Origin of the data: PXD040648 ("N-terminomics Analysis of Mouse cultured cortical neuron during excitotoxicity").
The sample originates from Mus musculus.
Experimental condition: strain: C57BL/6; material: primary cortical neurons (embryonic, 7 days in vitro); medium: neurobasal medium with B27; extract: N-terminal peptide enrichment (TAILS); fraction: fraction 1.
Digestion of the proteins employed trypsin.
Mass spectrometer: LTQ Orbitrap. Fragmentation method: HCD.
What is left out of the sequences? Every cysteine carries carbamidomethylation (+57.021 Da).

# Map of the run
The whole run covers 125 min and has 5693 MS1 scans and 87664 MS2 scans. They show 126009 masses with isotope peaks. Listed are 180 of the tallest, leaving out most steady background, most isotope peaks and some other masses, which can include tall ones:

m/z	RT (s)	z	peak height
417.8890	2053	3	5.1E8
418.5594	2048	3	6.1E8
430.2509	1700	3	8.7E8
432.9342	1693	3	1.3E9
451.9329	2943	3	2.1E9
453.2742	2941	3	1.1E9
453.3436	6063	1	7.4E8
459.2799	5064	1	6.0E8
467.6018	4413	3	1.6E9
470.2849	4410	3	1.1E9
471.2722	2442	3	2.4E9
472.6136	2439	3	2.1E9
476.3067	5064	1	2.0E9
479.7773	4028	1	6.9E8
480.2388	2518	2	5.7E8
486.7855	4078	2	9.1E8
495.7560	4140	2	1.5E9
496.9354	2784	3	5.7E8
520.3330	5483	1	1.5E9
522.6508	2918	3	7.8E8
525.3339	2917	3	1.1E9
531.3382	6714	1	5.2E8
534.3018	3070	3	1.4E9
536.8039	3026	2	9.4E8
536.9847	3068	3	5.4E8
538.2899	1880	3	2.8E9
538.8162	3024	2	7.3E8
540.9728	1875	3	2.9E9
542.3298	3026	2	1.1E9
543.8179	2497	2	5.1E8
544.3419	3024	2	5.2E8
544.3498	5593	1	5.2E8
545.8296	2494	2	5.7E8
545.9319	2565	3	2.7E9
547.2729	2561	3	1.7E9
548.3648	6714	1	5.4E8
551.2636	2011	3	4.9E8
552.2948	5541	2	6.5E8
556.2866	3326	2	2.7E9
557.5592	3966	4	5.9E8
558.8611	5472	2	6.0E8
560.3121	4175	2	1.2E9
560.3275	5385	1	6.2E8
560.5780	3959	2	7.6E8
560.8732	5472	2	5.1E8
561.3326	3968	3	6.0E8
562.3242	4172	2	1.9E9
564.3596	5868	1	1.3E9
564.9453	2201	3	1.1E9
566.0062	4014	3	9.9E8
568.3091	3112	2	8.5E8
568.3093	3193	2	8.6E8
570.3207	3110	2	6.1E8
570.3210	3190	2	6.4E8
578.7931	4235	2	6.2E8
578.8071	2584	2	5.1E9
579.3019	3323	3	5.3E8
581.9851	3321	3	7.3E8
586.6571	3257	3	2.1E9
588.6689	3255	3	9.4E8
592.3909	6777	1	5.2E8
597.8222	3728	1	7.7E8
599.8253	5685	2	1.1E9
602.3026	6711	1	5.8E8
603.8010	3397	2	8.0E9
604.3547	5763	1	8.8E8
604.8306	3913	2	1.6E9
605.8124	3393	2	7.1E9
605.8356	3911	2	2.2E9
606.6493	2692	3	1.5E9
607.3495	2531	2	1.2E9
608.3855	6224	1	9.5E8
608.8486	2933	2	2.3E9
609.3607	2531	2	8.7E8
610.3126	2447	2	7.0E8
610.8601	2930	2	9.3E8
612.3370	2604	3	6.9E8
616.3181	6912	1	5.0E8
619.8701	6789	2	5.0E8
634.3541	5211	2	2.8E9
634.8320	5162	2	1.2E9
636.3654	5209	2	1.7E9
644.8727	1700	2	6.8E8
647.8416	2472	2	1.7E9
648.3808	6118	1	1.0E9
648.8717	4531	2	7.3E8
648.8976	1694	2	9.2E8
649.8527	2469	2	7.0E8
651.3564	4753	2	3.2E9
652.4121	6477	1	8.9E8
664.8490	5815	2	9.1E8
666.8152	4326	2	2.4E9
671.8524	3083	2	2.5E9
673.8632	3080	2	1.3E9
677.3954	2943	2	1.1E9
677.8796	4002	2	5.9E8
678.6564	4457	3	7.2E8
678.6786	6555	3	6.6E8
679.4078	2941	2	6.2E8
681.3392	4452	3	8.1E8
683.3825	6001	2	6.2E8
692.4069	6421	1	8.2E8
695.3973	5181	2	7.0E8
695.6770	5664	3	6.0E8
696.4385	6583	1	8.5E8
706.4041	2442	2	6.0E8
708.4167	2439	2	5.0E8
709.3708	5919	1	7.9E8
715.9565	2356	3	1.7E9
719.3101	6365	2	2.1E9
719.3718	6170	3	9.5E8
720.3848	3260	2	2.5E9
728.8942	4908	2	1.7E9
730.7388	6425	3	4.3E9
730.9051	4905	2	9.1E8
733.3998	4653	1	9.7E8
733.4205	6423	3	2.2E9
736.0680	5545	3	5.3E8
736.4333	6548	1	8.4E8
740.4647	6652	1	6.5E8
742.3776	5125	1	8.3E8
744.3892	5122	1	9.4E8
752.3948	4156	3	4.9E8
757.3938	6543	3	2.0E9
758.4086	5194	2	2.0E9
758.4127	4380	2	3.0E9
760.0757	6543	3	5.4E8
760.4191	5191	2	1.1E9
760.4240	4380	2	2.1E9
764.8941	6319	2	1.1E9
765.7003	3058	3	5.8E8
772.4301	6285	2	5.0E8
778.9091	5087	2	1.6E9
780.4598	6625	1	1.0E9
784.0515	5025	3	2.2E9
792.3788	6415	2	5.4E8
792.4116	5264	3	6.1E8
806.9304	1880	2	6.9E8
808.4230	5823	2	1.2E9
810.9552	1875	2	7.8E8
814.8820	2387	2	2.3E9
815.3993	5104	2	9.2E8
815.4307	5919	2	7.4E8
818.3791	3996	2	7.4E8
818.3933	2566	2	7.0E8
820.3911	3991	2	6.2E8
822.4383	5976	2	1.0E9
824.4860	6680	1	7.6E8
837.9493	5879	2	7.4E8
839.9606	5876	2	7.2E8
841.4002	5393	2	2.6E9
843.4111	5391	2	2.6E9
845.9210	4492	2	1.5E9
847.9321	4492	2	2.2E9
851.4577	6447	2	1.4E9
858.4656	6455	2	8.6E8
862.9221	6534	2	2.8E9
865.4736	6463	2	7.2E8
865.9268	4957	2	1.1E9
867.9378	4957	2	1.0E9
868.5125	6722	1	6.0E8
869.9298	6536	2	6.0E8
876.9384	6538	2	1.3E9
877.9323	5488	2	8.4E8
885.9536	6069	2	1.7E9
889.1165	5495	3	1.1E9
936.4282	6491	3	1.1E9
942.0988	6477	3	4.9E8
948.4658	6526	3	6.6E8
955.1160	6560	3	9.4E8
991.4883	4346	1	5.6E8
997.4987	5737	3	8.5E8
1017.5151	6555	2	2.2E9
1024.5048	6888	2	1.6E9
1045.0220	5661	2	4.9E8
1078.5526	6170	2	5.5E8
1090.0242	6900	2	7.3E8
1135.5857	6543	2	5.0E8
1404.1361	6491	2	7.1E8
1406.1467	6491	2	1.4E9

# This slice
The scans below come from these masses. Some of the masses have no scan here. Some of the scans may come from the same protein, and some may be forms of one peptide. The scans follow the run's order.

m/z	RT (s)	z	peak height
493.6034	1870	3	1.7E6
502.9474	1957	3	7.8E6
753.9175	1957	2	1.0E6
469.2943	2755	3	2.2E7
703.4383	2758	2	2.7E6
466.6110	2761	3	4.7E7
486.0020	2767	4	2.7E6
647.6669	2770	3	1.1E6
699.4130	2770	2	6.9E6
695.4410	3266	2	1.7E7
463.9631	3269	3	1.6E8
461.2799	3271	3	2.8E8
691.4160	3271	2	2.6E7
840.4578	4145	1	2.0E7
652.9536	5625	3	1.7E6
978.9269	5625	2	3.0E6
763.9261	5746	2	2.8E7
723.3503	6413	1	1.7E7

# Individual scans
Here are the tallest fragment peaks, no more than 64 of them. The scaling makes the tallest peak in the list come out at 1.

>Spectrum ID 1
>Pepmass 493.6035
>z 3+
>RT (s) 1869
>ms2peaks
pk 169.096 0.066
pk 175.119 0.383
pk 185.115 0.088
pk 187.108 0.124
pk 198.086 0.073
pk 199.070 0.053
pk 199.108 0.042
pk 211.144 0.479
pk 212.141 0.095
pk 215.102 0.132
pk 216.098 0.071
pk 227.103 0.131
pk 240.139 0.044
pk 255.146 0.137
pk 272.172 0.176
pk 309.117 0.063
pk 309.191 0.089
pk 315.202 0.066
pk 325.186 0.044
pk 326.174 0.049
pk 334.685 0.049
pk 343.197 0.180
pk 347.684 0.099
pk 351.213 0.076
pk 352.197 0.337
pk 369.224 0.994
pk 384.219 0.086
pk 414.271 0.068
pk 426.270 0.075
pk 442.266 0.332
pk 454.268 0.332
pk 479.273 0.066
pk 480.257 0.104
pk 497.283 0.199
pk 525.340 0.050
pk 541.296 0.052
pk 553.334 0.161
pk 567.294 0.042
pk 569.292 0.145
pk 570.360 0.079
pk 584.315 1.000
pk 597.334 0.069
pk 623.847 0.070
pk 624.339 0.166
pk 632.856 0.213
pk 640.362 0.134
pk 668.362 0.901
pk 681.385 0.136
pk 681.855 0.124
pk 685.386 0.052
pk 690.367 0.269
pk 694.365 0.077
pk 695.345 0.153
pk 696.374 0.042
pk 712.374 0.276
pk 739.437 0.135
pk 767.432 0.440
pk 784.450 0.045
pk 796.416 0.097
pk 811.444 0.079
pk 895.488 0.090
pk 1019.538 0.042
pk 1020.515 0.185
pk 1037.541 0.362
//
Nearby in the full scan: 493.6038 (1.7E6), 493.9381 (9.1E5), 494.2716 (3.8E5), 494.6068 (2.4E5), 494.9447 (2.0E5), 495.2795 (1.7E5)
Best hit: VDAK(me2)PEVQSQPPR
Assignment confidence: 0.90
Marked peaks: y1 (175.119), y2 (272.172), y3 (369.224), y3²⁺ (185.115), y4 (497.283), y5 (584.315), y6 (712.374), y7 (811.444), y9 (1037.541), y10²⁺ (597.334), y11²⁺ (632.856), y12²⁺ (690.367), b2 (215.102), b4 (442.266), b6 (668.362), b6²⁺ (334.685), b7 (767.432), b7²⁺ (384.219), b8 (895.488), y2-NH3 (255.146), y3-H2O (351.213), y3-NH3 (352.197), y4-H2O (479.273), y4-NH3 (480.257), y5-NH3 (567.294), y6-H2O (694.365), y6-NH3 (695.345), y6-H2O²⁺ (347.684), y9-NH3 (1020.515), y11-H2O²⁺ (623.847), y11-NH3²⁺ (624.339), y12-NH3²⁺ (681.855), b6-NH3²⁺ (326.174), a2 (187.108), a4 (414.271), a6 (640.362), a7 (739.437), int QS-H2O (198.086), int PE-CO (199.108), int QS (216.098), int PE (227.103), int DAK(me2) (343.197), int AK(me2)PE (454.268)

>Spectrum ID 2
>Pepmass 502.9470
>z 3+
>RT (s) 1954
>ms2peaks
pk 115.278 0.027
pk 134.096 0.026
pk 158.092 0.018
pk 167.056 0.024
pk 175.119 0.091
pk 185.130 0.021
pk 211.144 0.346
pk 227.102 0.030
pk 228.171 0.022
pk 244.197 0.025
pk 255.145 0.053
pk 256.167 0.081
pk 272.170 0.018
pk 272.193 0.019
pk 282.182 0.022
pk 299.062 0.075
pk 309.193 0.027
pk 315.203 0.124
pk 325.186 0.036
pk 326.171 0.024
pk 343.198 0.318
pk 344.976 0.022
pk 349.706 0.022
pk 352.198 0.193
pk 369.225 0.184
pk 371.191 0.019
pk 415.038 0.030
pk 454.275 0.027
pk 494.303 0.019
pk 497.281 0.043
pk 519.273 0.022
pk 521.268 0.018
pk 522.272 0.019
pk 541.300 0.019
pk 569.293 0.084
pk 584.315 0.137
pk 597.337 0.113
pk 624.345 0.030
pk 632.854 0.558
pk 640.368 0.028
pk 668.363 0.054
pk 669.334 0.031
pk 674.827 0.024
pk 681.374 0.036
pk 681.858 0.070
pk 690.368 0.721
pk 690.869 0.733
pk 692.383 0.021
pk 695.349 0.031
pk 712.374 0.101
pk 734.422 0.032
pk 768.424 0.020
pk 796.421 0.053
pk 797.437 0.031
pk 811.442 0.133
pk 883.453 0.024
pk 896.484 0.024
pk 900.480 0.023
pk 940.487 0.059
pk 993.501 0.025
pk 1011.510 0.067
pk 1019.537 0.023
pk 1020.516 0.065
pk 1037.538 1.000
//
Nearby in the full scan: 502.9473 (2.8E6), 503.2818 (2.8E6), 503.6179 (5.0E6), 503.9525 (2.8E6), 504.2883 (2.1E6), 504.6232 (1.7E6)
Against scan 1, this peptide measures about 28.03 Da heavier. Shared peaks include scan 1's y4, y5, y6, y7, y9, y10²⁺, y11²⁺ and y12²⁺.
Best hit: (me2)-VDAK(me2)PEVQSQPPR
Assignment confidence: 0.90
Marked peaks: y1 (175.119), y2 (272.170), y3 (369.225), y4 (497.281), y5 (584.315), y6 (712.374), y7 (811.442), y8 (940.487), y9 (1037.538), y9²⁺ (519.273), y10²⁺ (597.337), y11²⁺ (632.854), y12²⁺ (690.368), y1-NH3 (158.092), y2-NH3 (255.145), y3-NH3 (352.198), y6-NH3 (695.349), y9-H2O (1019.537), y9-NH3 (1020.516), y11-NH3²⁺ (624.345), y12-NH3²⁺ (681.858), int PE (227.102), int AK(me2) (228.171), int PEV (326.171), int DAK(me2) (343.198), y12²⁺ isotope (690.869)

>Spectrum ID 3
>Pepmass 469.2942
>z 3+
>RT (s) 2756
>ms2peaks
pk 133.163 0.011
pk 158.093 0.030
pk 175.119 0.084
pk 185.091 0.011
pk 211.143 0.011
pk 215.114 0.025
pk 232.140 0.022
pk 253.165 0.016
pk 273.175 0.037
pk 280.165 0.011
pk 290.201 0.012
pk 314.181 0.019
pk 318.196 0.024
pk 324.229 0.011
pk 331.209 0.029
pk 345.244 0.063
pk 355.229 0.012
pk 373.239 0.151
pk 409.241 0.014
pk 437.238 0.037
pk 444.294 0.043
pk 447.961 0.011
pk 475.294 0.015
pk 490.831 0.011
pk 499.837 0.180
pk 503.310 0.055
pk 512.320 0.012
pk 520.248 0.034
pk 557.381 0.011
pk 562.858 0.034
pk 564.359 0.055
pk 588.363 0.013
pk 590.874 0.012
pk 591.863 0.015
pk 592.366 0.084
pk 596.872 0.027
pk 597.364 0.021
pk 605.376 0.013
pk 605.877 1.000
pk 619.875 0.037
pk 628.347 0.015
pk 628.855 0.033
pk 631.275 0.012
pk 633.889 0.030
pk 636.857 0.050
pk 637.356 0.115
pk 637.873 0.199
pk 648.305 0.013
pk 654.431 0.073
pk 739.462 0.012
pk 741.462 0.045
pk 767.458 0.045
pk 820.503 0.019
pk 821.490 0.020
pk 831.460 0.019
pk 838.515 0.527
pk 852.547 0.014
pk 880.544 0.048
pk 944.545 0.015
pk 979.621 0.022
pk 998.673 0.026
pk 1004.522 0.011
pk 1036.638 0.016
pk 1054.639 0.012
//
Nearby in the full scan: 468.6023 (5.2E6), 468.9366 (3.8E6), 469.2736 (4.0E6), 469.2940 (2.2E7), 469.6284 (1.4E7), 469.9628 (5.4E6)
Best hit: (me2+4)-VM(ox)EK(me2+4)PSPLLVGR
Assignment confidence: 0.90
Marked peaks: y1 (175.119), y2 (232.140), y3 (331.209), y4 (444.294), y5 (557.381), y6 (654.431), y7 (741.462), y8 (838.515), y9 (998.673), y9²⁺ (499.837), y10²⁺ (564.359), y11²⁺ (637.873), y1-NH3 (158.093), y2-NH3 (215.114), y3-NH3 (314.181), y8-H2O (820.503), y8-NH3 (821.490), y9-H2O²⁺ (490.831), y11-CH4SO²⁺ (605.877), p-CH4SO³⁺ (447.961), int PLL (324.229), int K(me2+4)PS (345.244), int M(ox)EK(me2+4) (437.238)

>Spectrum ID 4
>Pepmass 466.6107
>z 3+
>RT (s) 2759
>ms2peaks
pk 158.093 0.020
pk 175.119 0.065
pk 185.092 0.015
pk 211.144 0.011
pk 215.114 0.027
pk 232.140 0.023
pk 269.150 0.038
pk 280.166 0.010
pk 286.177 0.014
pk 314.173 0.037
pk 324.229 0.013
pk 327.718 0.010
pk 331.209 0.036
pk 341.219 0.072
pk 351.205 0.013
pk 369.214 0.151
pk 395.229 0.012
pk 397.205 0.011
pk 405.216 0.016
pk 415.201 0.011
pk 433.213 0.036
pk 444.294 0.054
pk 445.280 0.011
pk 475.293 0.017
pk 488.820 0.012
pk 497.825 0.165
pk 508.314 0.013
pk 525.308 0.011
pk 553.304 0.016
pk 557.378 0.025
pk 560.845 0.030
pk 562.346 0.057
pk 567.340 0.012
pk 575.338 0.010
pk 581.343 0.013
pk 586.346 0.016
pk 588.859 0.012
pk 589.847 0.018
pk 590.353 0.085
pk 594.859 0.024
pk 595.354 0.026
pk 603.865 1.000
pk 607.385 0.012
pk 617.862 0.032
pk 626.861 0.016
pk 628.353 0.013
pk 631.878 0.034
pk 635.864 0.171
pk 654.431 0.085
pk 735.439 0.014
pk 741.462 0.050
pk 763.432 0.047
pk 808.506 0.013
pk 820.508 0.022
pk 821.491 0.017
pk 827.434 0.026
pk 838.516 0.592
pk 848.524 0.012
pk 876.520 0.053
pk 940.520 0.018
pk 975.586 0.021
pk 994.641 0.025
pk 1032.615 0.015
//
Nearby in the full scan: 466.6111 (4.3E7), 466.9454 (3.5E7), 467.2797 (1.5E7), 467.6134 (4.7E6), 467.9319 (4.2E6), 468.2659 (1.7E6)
Relative to scan 3, this peptide measures about 8.05 Da lighter. Shared peaks include that scan's y1, y2, y3, y4, y5, y6, y7 and y8.
Best hit: (me2)-VM(ox)EK(me2)PSPLLVGR
Assignment confidence: 0.90
Marked peaks: y1 (175.119), y2 (232.140), y3 (331.209), y4 (444.294), y5 (557.378), y6 (654.431), y6²⁺ (327.718), y7 (741.462), y8 (838.516), y9 (994.641), y9²⁺ (497.825), y10²⁺ (562.346), y11²⁺ (635.864), y1-NH3 (158.093), y2-NH3 (215.114), y8-H2O (820.508), y8-NH3 (821.491), y9-H2O²⁺ (488.820), y11-CH4SO²⁺ (603.865), y11-H2O²⁺ (626.861), b2-CH4SO (211.144), b9-H2O²⁺ (525.308), b10-NH3²⁺ (575.338), p-CH4SO³⁺ (445.280), int PS (185.092), int EK(me2) (286.177), int PLL (324.229), int K(me2)PS (341.219), int PSPL (395.229), int M(ox)EK(me2)-H2O (415.201), int M(ox)EK(me2) (433.213), int PSPLL (508.314), int PSPLLV (607.385)

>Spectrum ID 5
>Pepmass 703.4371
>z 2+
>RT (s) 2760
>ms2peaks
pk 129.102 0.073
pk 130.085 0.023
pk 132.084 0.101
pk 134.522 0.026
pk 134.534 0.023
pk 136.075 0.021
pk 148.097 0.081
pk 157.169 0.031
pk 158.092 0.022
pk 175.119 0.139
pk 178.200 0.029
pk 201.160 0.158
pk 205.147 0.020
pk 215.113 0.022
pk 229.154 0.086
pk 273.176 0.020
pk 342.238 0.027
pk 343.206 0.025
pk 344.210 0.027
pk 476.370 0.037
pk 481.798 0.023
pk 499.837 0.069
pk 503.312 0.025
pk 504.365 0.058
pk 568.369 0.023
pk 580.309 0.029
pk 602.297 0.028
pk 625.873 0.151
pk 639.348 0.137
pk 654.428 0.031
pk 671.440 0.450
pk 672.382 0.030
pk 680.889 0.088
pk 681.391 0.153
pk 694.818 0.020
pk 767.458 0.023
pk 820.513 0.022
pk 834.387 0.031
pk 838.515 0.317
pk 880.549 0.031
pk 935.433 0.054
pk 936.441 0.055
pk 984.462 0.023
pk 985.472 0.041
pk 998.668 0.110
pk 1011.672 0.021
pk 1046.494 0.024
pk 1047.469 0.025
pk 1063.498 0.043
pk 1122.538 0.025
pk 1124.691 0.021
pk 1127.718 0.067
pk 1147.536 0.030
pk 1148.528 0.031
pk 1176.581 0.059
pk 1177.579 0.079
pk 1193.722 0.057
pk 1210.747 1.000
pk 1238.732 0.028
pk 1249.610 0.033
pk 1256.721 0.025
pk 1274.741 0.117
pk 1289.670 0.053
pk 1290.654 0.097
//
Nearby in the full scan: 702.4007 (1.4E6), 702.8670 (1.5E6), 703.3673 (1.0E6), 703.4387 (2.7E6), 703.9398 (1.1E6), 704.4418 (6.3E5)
Same neutral mass as scan 3, at another charge and at about the same time. Shared peaks include that scan's y1, y6, y8, y9 and y9²⁺.
Best hit: (me2+4)-VM(ox)EK(me2+4)PSPLLVGR
Assignment confidence: 0.90
Marked peaks: y1 (175.119), y6 (654.428), y8 (838.515), y9 (998.668), y9²⁺ (499.837), y10 (1127.718), y11 (1274.741), b4 (568.369), b8²⁺ (481.798), y1-NH3 (158.092), y2-NH3 (215.113), y8-H2O (820.513), y11-CH4SO (1210.747), y11-H2O (1256.721), b3-CH4SO (344.210), b4-CH4SO (504.365), b9-CH4SO (1011.672), p-CH4SO²⁺ (671.440)

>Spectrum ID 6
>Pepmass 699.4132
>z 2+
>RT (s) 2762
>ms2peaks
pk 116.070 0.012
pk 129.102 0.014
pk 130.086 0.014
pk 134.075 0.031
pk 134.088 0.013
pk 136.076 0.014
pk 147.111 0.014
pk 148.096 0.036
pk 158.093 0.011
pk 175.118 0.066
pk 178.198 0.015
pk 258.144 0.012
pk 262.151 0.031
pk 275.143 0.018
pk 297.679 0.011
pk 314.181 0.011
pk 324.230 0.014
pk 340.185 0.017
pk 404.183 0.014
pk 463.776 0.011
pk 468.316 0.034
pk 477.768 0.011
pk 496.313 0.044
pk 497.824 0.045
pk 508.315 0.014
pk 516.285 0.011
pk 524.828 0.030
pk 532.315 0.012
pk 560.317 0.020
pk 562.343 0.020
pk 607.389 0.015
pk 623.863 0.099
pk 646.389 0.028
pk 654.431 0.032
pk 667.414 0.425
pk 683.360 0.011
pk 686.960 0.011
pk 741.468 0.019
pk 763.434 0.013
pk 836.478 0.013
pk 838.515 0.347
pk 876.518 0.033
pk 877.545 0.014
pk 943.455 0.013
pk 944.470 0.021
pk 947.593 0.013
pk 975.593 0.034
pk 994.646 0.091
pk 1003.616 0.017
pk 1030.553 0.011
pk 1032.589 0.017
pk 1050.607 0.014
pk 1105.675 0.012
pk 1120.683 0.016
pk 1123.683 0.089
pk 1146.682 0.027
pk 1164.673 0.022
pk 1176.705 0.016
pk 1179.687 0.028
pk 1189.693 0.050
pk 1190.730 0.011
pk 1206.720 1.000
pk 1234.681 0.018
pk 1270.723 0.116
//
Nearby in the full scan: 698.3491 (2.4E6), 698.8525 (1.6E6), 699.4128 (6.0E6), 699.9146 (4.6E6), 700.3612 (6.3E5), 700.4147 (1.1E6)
Same neutral mass as scan 4, at another charge and at about the same time. The peaks in common include scan 4's y1, y6, y7, y8, y9, y9²⁺ and y10²⁺.
Best hit: (me2)-VM(ox)EK(me2)PSPLLVGR
Assignment confidence: 0.90
Marked peaks: y1 (175.118), y6 (654.431), y7 (741.468), y8 (838.515), y9 (994.646), y9²⁺ (497.824), y10 (1123.683), y10²⁺ (562.343), y11 (1270.723), b2 (275.143), b3 (404.183), b4 (560.317), b8²⁺ (477.768), y1-NH3 (158.093), y3-NH3 (314.181), y10-H2O (1105.675), y11-CH4SO (1206.720), b3-CH4SO (340.185), b4-CH4SO (496.313), b9-CH4SO (1003.616), b9-NH3 (1050.607), a4 (532.315), p-CH4SO²⁺ (667.414), int PLL (324.230), int PSPLL (508.315)

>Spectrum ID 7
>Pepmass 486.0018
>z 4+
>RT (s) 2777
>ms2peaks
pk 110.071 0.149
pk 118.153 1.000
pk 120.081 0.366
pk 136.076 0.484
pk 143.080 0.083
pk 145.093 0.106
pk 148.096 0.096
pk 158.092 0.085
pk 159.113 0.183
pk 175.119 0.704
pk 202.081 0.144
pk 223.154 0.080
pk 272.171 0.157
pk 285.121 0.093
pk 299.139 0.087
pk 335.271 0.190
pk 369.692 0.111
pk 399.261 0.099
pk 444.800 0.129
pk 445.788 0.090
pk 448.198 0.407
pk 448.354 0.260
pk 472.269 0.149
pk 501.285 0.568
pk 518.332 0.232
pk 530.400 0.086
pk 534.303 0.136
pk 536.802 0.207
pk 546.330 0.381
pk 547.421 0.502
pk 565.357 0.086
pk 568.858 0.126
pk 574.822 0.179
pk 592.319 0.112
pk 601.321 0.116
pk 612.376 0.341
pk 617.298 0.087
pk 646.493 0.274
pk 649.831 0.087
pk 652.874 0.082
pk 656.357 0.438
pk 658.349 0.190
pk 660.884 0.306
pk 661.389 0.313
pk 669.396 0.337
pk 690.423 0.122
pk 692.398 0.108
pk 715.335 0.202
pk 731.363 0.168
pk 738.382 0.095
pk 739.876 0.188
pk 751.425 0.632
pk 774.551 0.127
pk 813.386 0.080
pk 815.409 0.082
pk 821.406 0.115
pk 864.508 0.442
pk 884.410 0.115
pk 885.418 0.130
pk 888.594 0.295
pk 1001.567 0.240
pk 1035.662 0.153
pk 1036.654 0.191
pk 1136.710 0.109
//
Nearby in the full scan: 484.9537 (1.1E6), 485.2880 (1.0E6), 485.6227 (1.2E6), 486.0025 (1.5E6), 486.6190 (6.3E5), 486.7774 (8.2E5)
Best hit: ISVYYNEASSHK(me2)YVPR
Assignment confidence: 0.90
Marked peaks: y1 (175.119), y2 (272.171), y4 (534.303), y5 (690.423), y8 (1001.567), y8²⁺ (501.285), y9²⁺ (536.802), y10²⁺ (601.321), y11²⁺ (658.349), y12²⁺ (739.876), y13²⁺ (821.406), y1-NH3 (158.092), y10-H2O²⁺ (592.319), y11-NH3²⁺ (649.831), y12-NH3²⁺ (731.363), Imm-H (110.071), Imm-Y (136.076)

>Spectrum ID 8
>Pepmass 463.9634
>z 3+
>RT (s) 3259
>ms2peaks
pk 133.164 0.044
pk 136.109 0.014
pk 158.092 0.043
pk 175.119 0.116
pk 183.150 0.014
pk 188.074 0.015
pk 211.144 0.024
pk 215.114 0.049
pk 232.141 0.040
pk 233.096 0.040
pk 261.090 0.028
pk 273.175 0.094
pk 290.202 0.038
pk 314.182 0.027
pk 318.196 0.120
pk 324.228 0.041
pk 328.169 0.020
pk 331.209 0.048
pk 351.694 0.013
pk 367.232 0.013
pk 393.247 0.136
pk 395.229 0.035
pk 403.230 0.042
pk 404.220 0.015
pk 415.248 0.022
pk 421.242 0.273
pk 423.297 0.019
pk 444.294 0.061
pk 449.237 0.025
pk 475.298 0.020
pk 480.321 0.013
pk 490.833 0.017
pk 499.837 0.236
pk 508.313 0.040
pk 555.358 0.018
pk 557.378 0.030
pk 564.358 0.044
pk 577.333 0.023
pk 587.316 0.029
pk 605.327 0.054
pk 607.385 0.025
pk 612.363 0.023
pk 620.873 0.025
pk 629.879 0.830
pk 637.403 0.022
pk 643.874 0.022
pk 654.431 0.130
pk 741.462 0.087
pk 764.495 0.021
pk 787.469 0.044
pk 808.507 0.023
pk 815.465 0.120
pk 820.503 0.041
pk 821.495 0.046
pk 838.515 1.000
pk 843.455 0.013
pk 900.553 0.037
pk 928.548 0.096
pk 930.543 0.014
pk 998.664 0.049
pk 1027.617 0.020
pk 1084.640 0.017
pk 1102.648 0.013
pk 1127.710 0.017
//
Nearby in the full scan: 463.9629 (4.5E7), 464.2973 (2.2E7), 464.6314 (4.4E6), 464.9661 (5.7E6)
Against scan 5, the neutral mass is about 15.99 Da lighter. Recurring here: scan 5's y1, y6, y8, y9, y9²⁺ and y10.
Best hit: (me2+4)-VMEK(me2+4)PSPLLVGR
Assignment confidence: 0.90
Marked peaks: y1 (175.119), y2 (232.141), y3 (331.209), y4 (444.294), y5 (557.378), y6 (654.431), y7 (741.462), y8 (838.515), y9 (998.664), y9²⁺ (499.837), y10 (1127.710), y10²⁺ (564.358), y11²⁺ (629.879), y1-NH3 (158.092), y2-NH3 (215.114), y3-NH3 (314.182), y6-NH3 (637.403), y8-H2O (820.503), y8-NH3 (821.495), y9-H2O²⁺ (490.833), y10-H2O²⁺ (555.358), y11-H2O²⁺ (620.873), int PL-CO (183.150), int PL (211.144), int ME-CO (233.096), int ME (261.090), int EK(me2+4) (290.202), int PLL (324.228), int PSPL (395.229), int MEK(me2+4)-H2O (403.230), int MEK(me2+4) (421.242), int PLLV (423.297), int PLLVG (480.321), int PSPLL (508.313), int PSPLLV (607.385)

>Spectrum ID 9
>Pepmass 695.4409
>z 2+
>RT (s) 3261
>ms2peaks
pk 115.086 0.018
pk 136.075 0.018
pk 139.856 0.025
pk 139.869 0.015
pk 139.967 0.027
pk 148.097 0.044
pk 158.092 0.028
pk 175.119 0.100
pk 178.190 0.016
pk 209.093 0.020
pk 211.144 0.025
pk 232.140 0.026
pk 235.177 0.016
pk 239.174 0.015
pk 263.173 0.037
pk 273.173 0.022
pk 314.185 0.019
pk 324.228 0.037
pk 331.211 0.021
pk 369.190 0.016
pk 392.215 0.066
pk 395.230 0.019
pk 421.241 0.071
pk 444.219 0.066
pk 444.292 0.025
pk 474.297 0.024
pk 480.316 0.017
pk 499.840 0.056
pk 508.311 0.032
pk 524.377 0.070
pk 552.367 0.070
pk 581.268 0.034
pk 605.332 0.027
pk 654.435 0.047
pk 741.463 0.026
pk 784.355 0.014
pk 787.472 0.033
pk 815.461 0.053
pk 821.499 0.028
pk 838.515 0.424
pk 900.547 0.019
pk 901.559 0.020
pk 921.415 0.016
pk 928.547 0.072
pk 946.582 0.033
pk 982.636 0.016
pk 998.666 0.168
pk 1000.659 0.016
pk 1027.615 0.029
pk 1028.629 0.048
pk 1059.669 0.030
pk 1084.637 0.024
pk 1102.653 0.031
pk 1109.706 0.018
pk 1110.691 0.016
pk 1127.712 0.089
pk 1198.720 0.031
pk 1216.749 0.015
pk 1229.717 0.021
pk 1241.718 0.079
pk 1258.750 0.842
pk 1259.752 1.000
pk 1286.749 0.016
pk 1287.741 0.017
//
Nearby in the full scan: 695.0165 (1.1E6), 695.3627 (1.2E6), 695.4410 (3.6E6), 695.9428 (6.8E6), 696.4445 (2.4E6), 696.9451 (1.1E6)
Same neutral mass as scan 8, in a different charge state and at about the same time. Recurring here: scan 8's y3, y4, y6, y7, y8, y9, y9²⁺ and y10.
Best hit: (me2+4)-VMEK(me2+4)PSPLLVGR
Assignment confidence: 0.90
Marked peaks: y1 (175.119), y2 (232.140), y3 (331.211), y4 (444.292), y6 (654.435), y7 (741.463), y8 (838.515), y9 (998.666), y9²⁺ (499.840), y10 (1127.712), y11 (1258.750), b2 (263.173), b3 (392.215), b4 (552.367), b8 (946.582), b9 (1059.669), y1-NH3 (158.092), y3-NH3 (314.185), y8-NH3 (821.499), y10-H2O (1109.706), y10-NH3 (1110.691), y11-NH3 (1241.718), b11-NH3 (1198.720), a2 (235.177), int PL (211.144), int PLL (324.228), int PSPL (395.230), int MEK(me2+4) (421.241), int PLLVG (480.316), int PSPLL (508.311), y11 isotope (1259.752)

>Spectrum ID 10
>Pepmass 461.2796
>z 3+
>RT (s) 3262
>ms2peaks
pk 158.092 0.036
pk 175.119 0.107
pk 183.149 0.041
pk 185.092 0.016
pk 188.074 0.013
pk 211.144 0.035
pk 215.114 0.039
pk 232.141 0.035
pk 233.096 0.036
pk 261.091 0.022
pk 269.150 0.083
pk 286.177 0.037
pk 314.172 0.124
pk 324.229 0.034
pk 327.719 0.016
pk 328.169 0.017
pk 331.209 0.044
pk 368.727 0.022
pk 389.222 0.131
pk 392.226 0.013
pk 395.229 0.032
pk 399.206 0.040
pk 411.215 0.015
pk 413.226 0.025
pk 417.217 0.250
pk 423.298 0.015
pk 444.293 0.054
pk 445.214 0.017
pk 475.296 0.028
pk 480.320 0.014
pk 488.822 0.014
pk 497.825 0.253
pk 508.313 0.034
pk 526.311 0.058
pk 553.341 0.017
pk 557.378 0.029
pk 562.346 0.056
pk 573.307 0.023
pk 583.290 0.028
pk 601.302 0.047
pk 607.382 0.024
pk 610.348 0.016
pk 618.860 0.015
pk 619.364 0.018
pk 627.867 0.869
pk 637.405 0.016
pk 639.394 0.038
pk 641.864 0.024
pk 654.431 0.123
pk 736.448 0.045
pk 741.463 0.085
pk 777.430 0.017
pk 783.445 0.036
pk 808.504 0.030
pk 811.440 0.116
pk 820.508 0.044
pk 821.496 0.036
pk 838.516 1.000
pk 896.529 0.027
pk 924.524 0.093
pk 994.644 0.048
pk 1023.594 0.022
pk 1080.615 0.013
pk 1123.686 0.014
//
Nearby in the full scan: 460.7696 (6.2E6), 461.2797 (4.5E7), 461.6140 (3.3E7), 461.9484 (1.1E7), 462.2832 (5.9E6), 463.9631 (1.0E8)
Against scan 4, this peptide measures about 15.99 Da lighter. The peaks in common include that scan's y5, y6, y6²⁺, y7, y8, y9, y9²⁺ and y10²⁺. Moved by the same mass, divided by the ion's charge: scan 4's y11²⁺ to 627.867.
Best hit: (me2)-VMEK(me2)PSPLLVGR
Assignment confidence: 0.90
Marked peaks: y1 (175.119), y2 (232.141), y3 (331.209), y4 (444.293), y5 (557.378), y6 (654.431), y6²⁺ (327.719), y7 (741.463), y8 (838.516), y9 (994.644), y9²⁺ (497.825), y10 (1123.686), y10²⁺ (562.346), y11²⁺ (627.867), b9²⁺ (526.311), y1-NH3 (158.092), y2-NH3 (215.114), y6-NH3 (637.405), y8-H2O (820.508), y8-NH3 (821.496), y9-H2O²⁺ (488.822), y10-H2O²⁺ (553.341), y11-H2O²⁺ (618.860), int PL-CO (183.149), int PS (185.092), int PL (211.144), int ME-CO (233.096), int ME (261.091), int EK(me2) (286.177), int PLL (324.229), int PSPL (395.229), int MEK(me2)-H2O (399.206), int MEK(me2) (417.217), int PLLV (423.298), int PLLVG (480.320), int PSPLL (508.313), int PSPLLV (607.382), y11-H2O²⁺ isotope (619.364)

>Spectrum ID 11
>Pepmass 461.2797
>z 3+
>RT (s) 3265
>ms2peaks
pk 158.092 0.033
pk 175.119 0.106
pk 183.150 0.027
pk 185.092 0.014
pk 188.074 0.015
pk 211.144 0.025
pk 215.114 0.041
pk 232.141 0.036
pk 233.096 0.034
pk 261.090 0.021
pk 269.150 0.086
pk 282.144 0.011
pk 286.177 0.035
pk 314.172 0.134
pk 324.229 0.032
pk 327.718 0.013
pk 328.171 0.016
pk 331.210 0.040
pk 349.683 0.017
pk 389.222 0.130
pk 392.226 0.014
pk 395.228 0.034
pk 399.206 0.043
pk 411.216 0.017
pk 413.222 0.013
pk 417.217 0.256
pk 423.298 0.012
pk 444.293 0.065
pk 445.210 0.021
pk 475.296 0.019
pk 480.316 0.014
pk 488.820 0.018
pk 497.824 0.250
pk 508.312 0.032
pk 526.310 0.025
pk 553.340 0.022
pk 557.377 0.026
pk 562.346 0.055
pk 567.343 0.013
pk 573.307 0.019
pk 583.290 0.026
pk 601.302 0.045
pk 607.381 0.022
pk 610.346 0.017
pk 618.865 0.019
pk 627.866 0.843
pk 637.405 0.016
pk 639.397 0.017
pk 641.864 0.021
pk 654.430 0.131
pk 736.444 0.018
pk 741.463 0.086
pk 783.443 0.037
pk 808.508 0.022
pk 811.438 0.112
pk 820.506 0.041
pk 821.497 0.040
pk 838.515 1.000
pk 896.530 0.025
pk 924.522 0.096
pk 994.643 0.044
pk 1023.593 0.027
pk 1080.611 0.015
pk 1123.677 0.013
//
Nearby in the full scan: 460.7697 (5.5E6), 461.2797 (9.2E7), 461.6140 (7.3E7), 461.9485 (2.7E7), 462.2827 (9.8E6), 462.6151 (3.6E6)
Same precursor as scan 10 and at about the same time. Recurring here: that scan's y6²⁺, y7, y8, y9, y9²⁺, y10, y10²⁺ and y11²⁺.
Best hit: (me2)-VMEK(me2)PSPLLVGR
Assignment confidence: 0.90
Marked peaks: y1 (175.119), y2 (232.141), y3 (331.210), y4 (444.293), y5 (557.377), y6 (654.430), y6²⁺ (327.718), y7 (741.463), y8 (838.515), y9 (994.643), y9²⁺ (497.824), y10 (1123.677), y10²⁺ (562.346), y11²⁺ (627.866), b9²⁺ (526.310), y1-NH3 (158.092), y2-NH3 (215.114), y6-NH3 (637.405), y8-H2O (820.506), y9-H2O²⁺ (488.820), y10-H2O²⁺ (553.340), y11-H2O²⁺ (618.865), int PL-CO (183.150), int PS (185.092), int PL (211.144), int ME-CO (233.096), int ME (261.090), int PSP (282.144), int EK(me2) (286.177), int PLL (324.229), int PSPL (395.228), int MEK(me2)-H2O (399.206), int MEK(me2) (417.217), int PLLV (423.298), int PLLVG (480.316), int PSPLL (508.312), int PSPLLV (607.381)

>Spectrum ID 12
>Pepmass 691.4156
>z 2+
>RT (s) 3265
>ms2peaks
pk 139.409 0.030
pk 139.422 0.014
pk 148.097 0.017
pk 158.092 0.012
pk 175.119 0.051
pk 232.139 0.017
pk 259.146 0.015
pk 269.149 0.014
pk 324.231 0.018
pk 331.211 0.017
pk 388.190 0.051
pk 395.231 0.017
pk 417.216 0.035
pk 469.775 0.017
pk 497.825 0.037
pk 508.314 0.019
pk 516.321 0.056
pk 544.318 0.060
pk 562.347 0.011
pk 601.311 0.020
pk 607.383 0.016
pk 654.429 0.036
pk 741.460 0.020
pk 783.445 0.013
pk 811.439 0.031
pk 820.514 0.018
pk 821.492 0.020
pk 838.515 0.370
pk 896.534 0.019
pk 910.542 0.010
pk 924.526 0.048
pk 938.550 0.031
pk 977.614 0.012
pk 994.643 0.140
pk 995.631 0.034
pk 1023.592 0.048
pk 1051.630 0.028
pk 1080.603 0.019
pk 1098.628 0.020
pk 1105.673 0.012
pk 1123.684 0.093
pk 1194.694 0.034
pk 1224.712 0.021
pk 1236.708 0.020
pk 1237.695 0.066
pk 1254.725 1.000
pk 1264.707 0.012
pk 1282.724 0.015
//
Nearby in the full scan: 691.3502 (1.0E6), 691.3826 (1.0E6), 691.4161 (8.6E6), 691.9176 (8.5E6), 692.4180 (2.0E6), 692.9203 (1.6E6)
The same neutral mass as scan 10, at another charge and at about the same time. Shared peaks include that scan's y3, y6, y7, y8, y9, y9²⁺, y10 and y10²⁺.
Best hit: (me2)-VMEK(me2)PSPLLVGR
Assignment confidence: 0.90
Marked peaks: y1 (175.119), y2 (232.139), y3 (331.211), y6 (654.429), y7 (741.460), y8 (838.515), y9 (994.643), y9²⁺ (497.825), y10 (1123.684), y10²⁺ (562.347), y11 (1254.725), b2 (259.146), b3 (388.190), b4 (544.318), b8 (938.550), b8²⁺ (469.775), b9 (1051.630), y1-NH3 (158.092), y8-H2O (820.514), y8-NH3 (821.492), y9-NH3 (977.614), y10-H2O (1105.673), y11-H2O (1236.708), y11-NH3 (1237.695), a4 (516.321), a8 (910.542), int PLL (324.231), int PSPL (395.231), int MEK(me2) (417.216), int PSPLL (508.314), int PSPLLV (607.383)

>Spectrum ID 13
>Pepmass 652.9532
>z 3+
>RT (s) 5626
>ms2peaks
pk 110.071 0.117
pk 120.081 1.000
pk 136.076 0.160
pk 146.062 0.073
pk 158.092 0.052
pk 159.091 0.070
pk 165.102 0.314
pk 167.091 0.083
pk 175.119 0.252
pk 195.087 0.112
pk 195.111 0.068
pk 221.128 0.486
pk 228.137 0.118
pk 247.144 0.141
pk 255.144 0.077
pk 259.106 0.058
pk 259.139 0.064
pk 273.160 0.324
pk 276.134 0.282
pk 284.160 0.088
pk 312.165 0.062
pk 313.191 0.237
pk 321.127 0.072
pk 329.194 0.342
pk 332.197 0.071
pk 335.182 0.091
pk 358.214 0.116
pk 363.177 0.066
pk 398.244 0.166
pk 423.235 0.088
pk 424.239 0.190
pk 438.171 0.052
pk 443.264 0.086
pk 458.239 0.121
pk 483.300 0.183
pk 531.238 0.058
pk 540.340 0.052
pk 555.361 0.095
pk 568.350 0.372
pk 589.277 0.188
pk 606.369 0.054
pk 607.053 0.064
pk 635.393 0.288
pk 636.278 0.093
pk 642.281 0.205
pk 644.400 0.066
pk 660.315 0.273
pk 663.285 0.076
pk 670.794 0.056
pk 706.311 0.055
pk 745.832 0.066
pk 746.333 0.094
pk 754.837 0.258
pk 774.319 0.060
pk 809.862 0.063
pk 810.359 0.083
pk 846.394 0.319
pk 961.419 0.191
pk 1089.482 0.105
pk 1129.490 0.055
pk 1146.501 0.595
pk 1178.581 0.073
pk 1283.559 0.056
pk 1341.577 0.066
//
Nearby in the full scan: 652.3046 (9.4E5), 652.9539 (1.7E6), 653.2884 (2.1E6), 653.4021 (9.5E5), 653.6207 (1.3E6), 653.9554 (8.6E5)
Best hit: (ac)-MFQPAGHGQDWAMEGPR
Assignment confidence: 0.99
Marked peaks: y1 (175.119), y3 (329.194), y3²⁺ (165.102), y4 (458.239), y5 (589.277), y6 (660.315), y7 (846.394), y8 (961.419), y9 (1089.482), y10 (1146.501), y11 (1283.559), y11²⁺ (642.281), y12²⁺ (670.794), y13²⁺ (706.311), y14²⁺ (754.837), b2 (321.127), y1-NH3 (158.092), y2-NH3 (255.144), y3-NH3 (312.165), y14-H2O²⁺ (745.832), y14-NH3²⁺ (746.333), y15-H2O²⁺ (809.862), y15-NH3²⁺ (810.359), a1 (146.062), int GH-CO (167.091), int GH (195.087), int FQ (276.134), int PAGH (363.177), int HGQD (438.171), Imm-H (110.071), Imm-F (120.081), Imm-W (159.091)

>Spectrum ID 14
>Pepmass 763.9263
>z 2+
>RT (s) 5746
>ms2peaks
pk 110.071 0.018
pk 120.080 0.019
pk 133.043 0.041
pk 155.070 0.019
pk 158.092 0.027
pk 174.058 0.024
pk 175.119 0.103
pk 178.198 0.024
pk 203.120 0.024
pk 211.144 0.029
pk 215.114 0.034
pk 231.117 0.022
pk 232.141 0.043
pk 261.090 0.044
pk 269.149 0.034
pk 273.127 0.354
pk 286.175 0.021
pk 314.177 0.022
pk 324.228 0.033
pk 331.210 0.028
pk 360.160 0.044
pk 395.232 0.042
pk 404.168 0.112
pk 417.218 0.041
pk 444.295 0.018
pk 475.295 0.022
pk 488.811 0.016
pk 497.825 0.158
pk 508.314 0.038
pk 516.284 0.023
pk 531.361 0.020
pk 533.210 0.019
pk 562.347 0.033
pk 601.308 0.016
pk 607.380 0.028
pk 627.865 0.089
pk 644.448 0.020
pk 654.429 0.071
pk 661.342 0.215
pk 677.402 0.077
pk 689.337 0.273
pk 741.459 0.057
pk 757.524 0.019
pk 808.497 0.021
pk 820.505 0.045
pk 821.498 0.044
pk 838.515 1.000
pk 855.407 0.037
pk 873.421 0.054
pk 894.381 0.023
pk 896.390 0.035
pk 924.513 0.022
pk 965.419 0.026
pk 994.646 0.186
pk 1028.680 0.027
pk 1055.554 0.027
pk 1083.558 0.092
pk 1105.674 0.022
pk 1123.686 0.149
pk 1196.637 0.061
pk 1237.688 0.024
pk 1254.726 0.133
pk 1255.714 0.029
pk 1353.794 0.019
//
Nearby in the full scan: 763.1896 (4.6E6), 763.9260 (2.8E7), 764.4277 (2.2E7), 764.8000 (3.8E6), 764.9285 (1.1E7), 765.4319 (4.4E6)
Best hit: MVMEK(but)PSPLLVGR
Assignment confidence: 0.45
Marked peaks: y1 (175.119), y2 (232.141), y3 (331.210), y4 (444.295), y6 (654.429), y7 (741.459), y8 (838.515), b2 (231.117), b5 (689.337), b7 (873.421), b9 (1083.558), b10 (1196.637), y1-NH3 (158.092), y2-NH3 (215.114), y8-H2O (820.505), b7-H2O (855.407), a2 (203.120), a5 (661.342), int PL (211.144), int ME (261.090), int PLL (324.228), int VME (360.160), int PSPL (395.232), int PSPLL (508.314), int PSPLLV (607.380)

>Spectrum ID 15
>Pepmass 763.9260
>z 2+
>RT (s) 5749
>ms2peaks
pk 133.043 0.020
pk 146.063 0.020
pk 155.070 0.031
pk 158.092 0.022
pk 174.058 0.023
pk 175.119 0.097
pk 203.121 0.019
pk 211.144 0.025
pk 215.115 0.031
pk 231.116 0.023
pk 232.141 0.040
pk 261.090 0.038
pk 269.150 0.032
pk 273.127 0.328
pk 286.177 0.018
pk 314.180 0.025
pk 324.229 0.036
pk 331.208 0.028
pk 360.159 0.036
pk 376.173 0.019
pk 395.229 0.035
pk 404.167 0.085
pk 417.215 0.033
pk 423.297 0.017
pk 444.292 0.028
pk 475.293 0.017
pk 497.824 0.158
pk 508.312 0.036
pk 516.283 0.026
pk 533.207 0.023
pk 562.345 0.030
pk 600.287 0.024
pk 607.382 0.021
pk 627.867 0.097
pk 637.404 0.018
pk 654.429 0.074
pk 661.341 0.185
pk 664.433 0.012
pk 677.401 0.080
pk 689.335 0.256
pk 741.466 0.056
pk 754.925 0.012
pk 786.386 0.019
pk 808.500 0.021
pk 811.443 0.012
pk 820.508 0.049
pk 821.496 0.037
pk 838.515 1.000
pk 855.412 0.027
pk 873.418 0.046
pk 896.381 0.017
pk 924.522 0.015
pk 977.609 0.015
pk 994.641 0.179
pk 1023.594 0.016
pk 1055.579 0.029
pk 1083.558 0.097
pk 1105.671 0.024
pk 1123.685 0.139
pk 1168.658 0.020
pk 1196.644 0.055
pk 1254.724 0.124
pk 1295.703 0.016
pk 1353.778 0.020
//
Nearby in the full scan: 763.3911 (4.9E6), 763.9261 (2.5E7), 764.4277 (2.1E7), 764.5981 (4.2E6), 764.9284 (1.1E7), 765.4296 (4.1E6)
Best hit: unidentified

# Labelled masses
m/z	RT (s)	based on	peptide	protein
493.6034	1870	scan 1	VDAK(me2)PEVQSQPPR	G3bp2
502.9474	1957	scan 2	(me2)-VDAK(me2)PEVQSQPPR	G3bp2
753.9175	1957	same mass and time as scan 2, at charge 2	(me2)-VDAK(me2)PEVQSQPPR	G3bp2
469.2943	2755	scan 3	(me2+4)-VM(ox)EK(me2+4)PSPLLVGR	G3bp2 (or a close relative)
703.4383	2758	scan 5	(me2+4)-VM(ox)EK(me2+4)PSPLLVGR	G3bp2 (or a close relative)
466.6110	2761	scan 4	(me2)-VM(ox)EK(me2)PSPLLVGR	G3bp2 (or a close relative)
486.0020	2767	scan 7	ISVYYNEASSHK(me2)YVPR	Tubb3
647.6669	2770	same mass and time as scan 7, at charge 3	ISVYYNEASSHK(me2)YVPR	Tubb3
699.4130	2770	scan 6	(me2)-VM(ox)EK(me2)PSPLLVGR	G3bp2 (or a close relative)
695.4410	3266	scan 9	(me2+4)-VMEK(me2+4)PSPLLVGR	G3bp2 (or a close relative)
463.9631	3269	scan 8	(me2+4)-VMEK(me2+4)PSPLLVGR	G3bp2 (or a close relative)
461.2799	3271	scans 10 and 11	(me2)-VMEK(me2)PSPLLVGR	G3bp2 (or a close relative)
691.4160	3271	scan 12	(me2)-VMEK(me2)PSPLLVGR	G3bp2 (or a close relative)
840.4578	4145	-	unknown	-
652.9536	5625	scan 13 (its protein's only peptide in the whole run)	(ac)-MFQPAGHGQDWAMEGPR	Nfkbia (rests on one peptide)
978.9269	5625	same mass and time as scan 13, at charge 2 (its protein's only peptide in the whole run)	(ac)-MFQPAGHGQDWAMEGPR	Nfkbia (rests on one peptide)
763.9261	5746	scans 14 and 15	MVMEK(but)PSPLLVGR (only a guess)	G3bp2 (or a close relative), if the peptide is right
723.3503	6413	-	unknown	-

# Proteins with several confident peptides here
- Scans 1, 2, 3, 4, 5, 6, 8, 9, 10, 11 and 12: 2 peptides of Ras GTPase-activating protein-binding protein 2 (G3bp2, P97379). These scans cover residues 2-13 and 278-290 of its 482 residues. 1 of the peptides could also come from a close relative. Scan 14 may belong here too.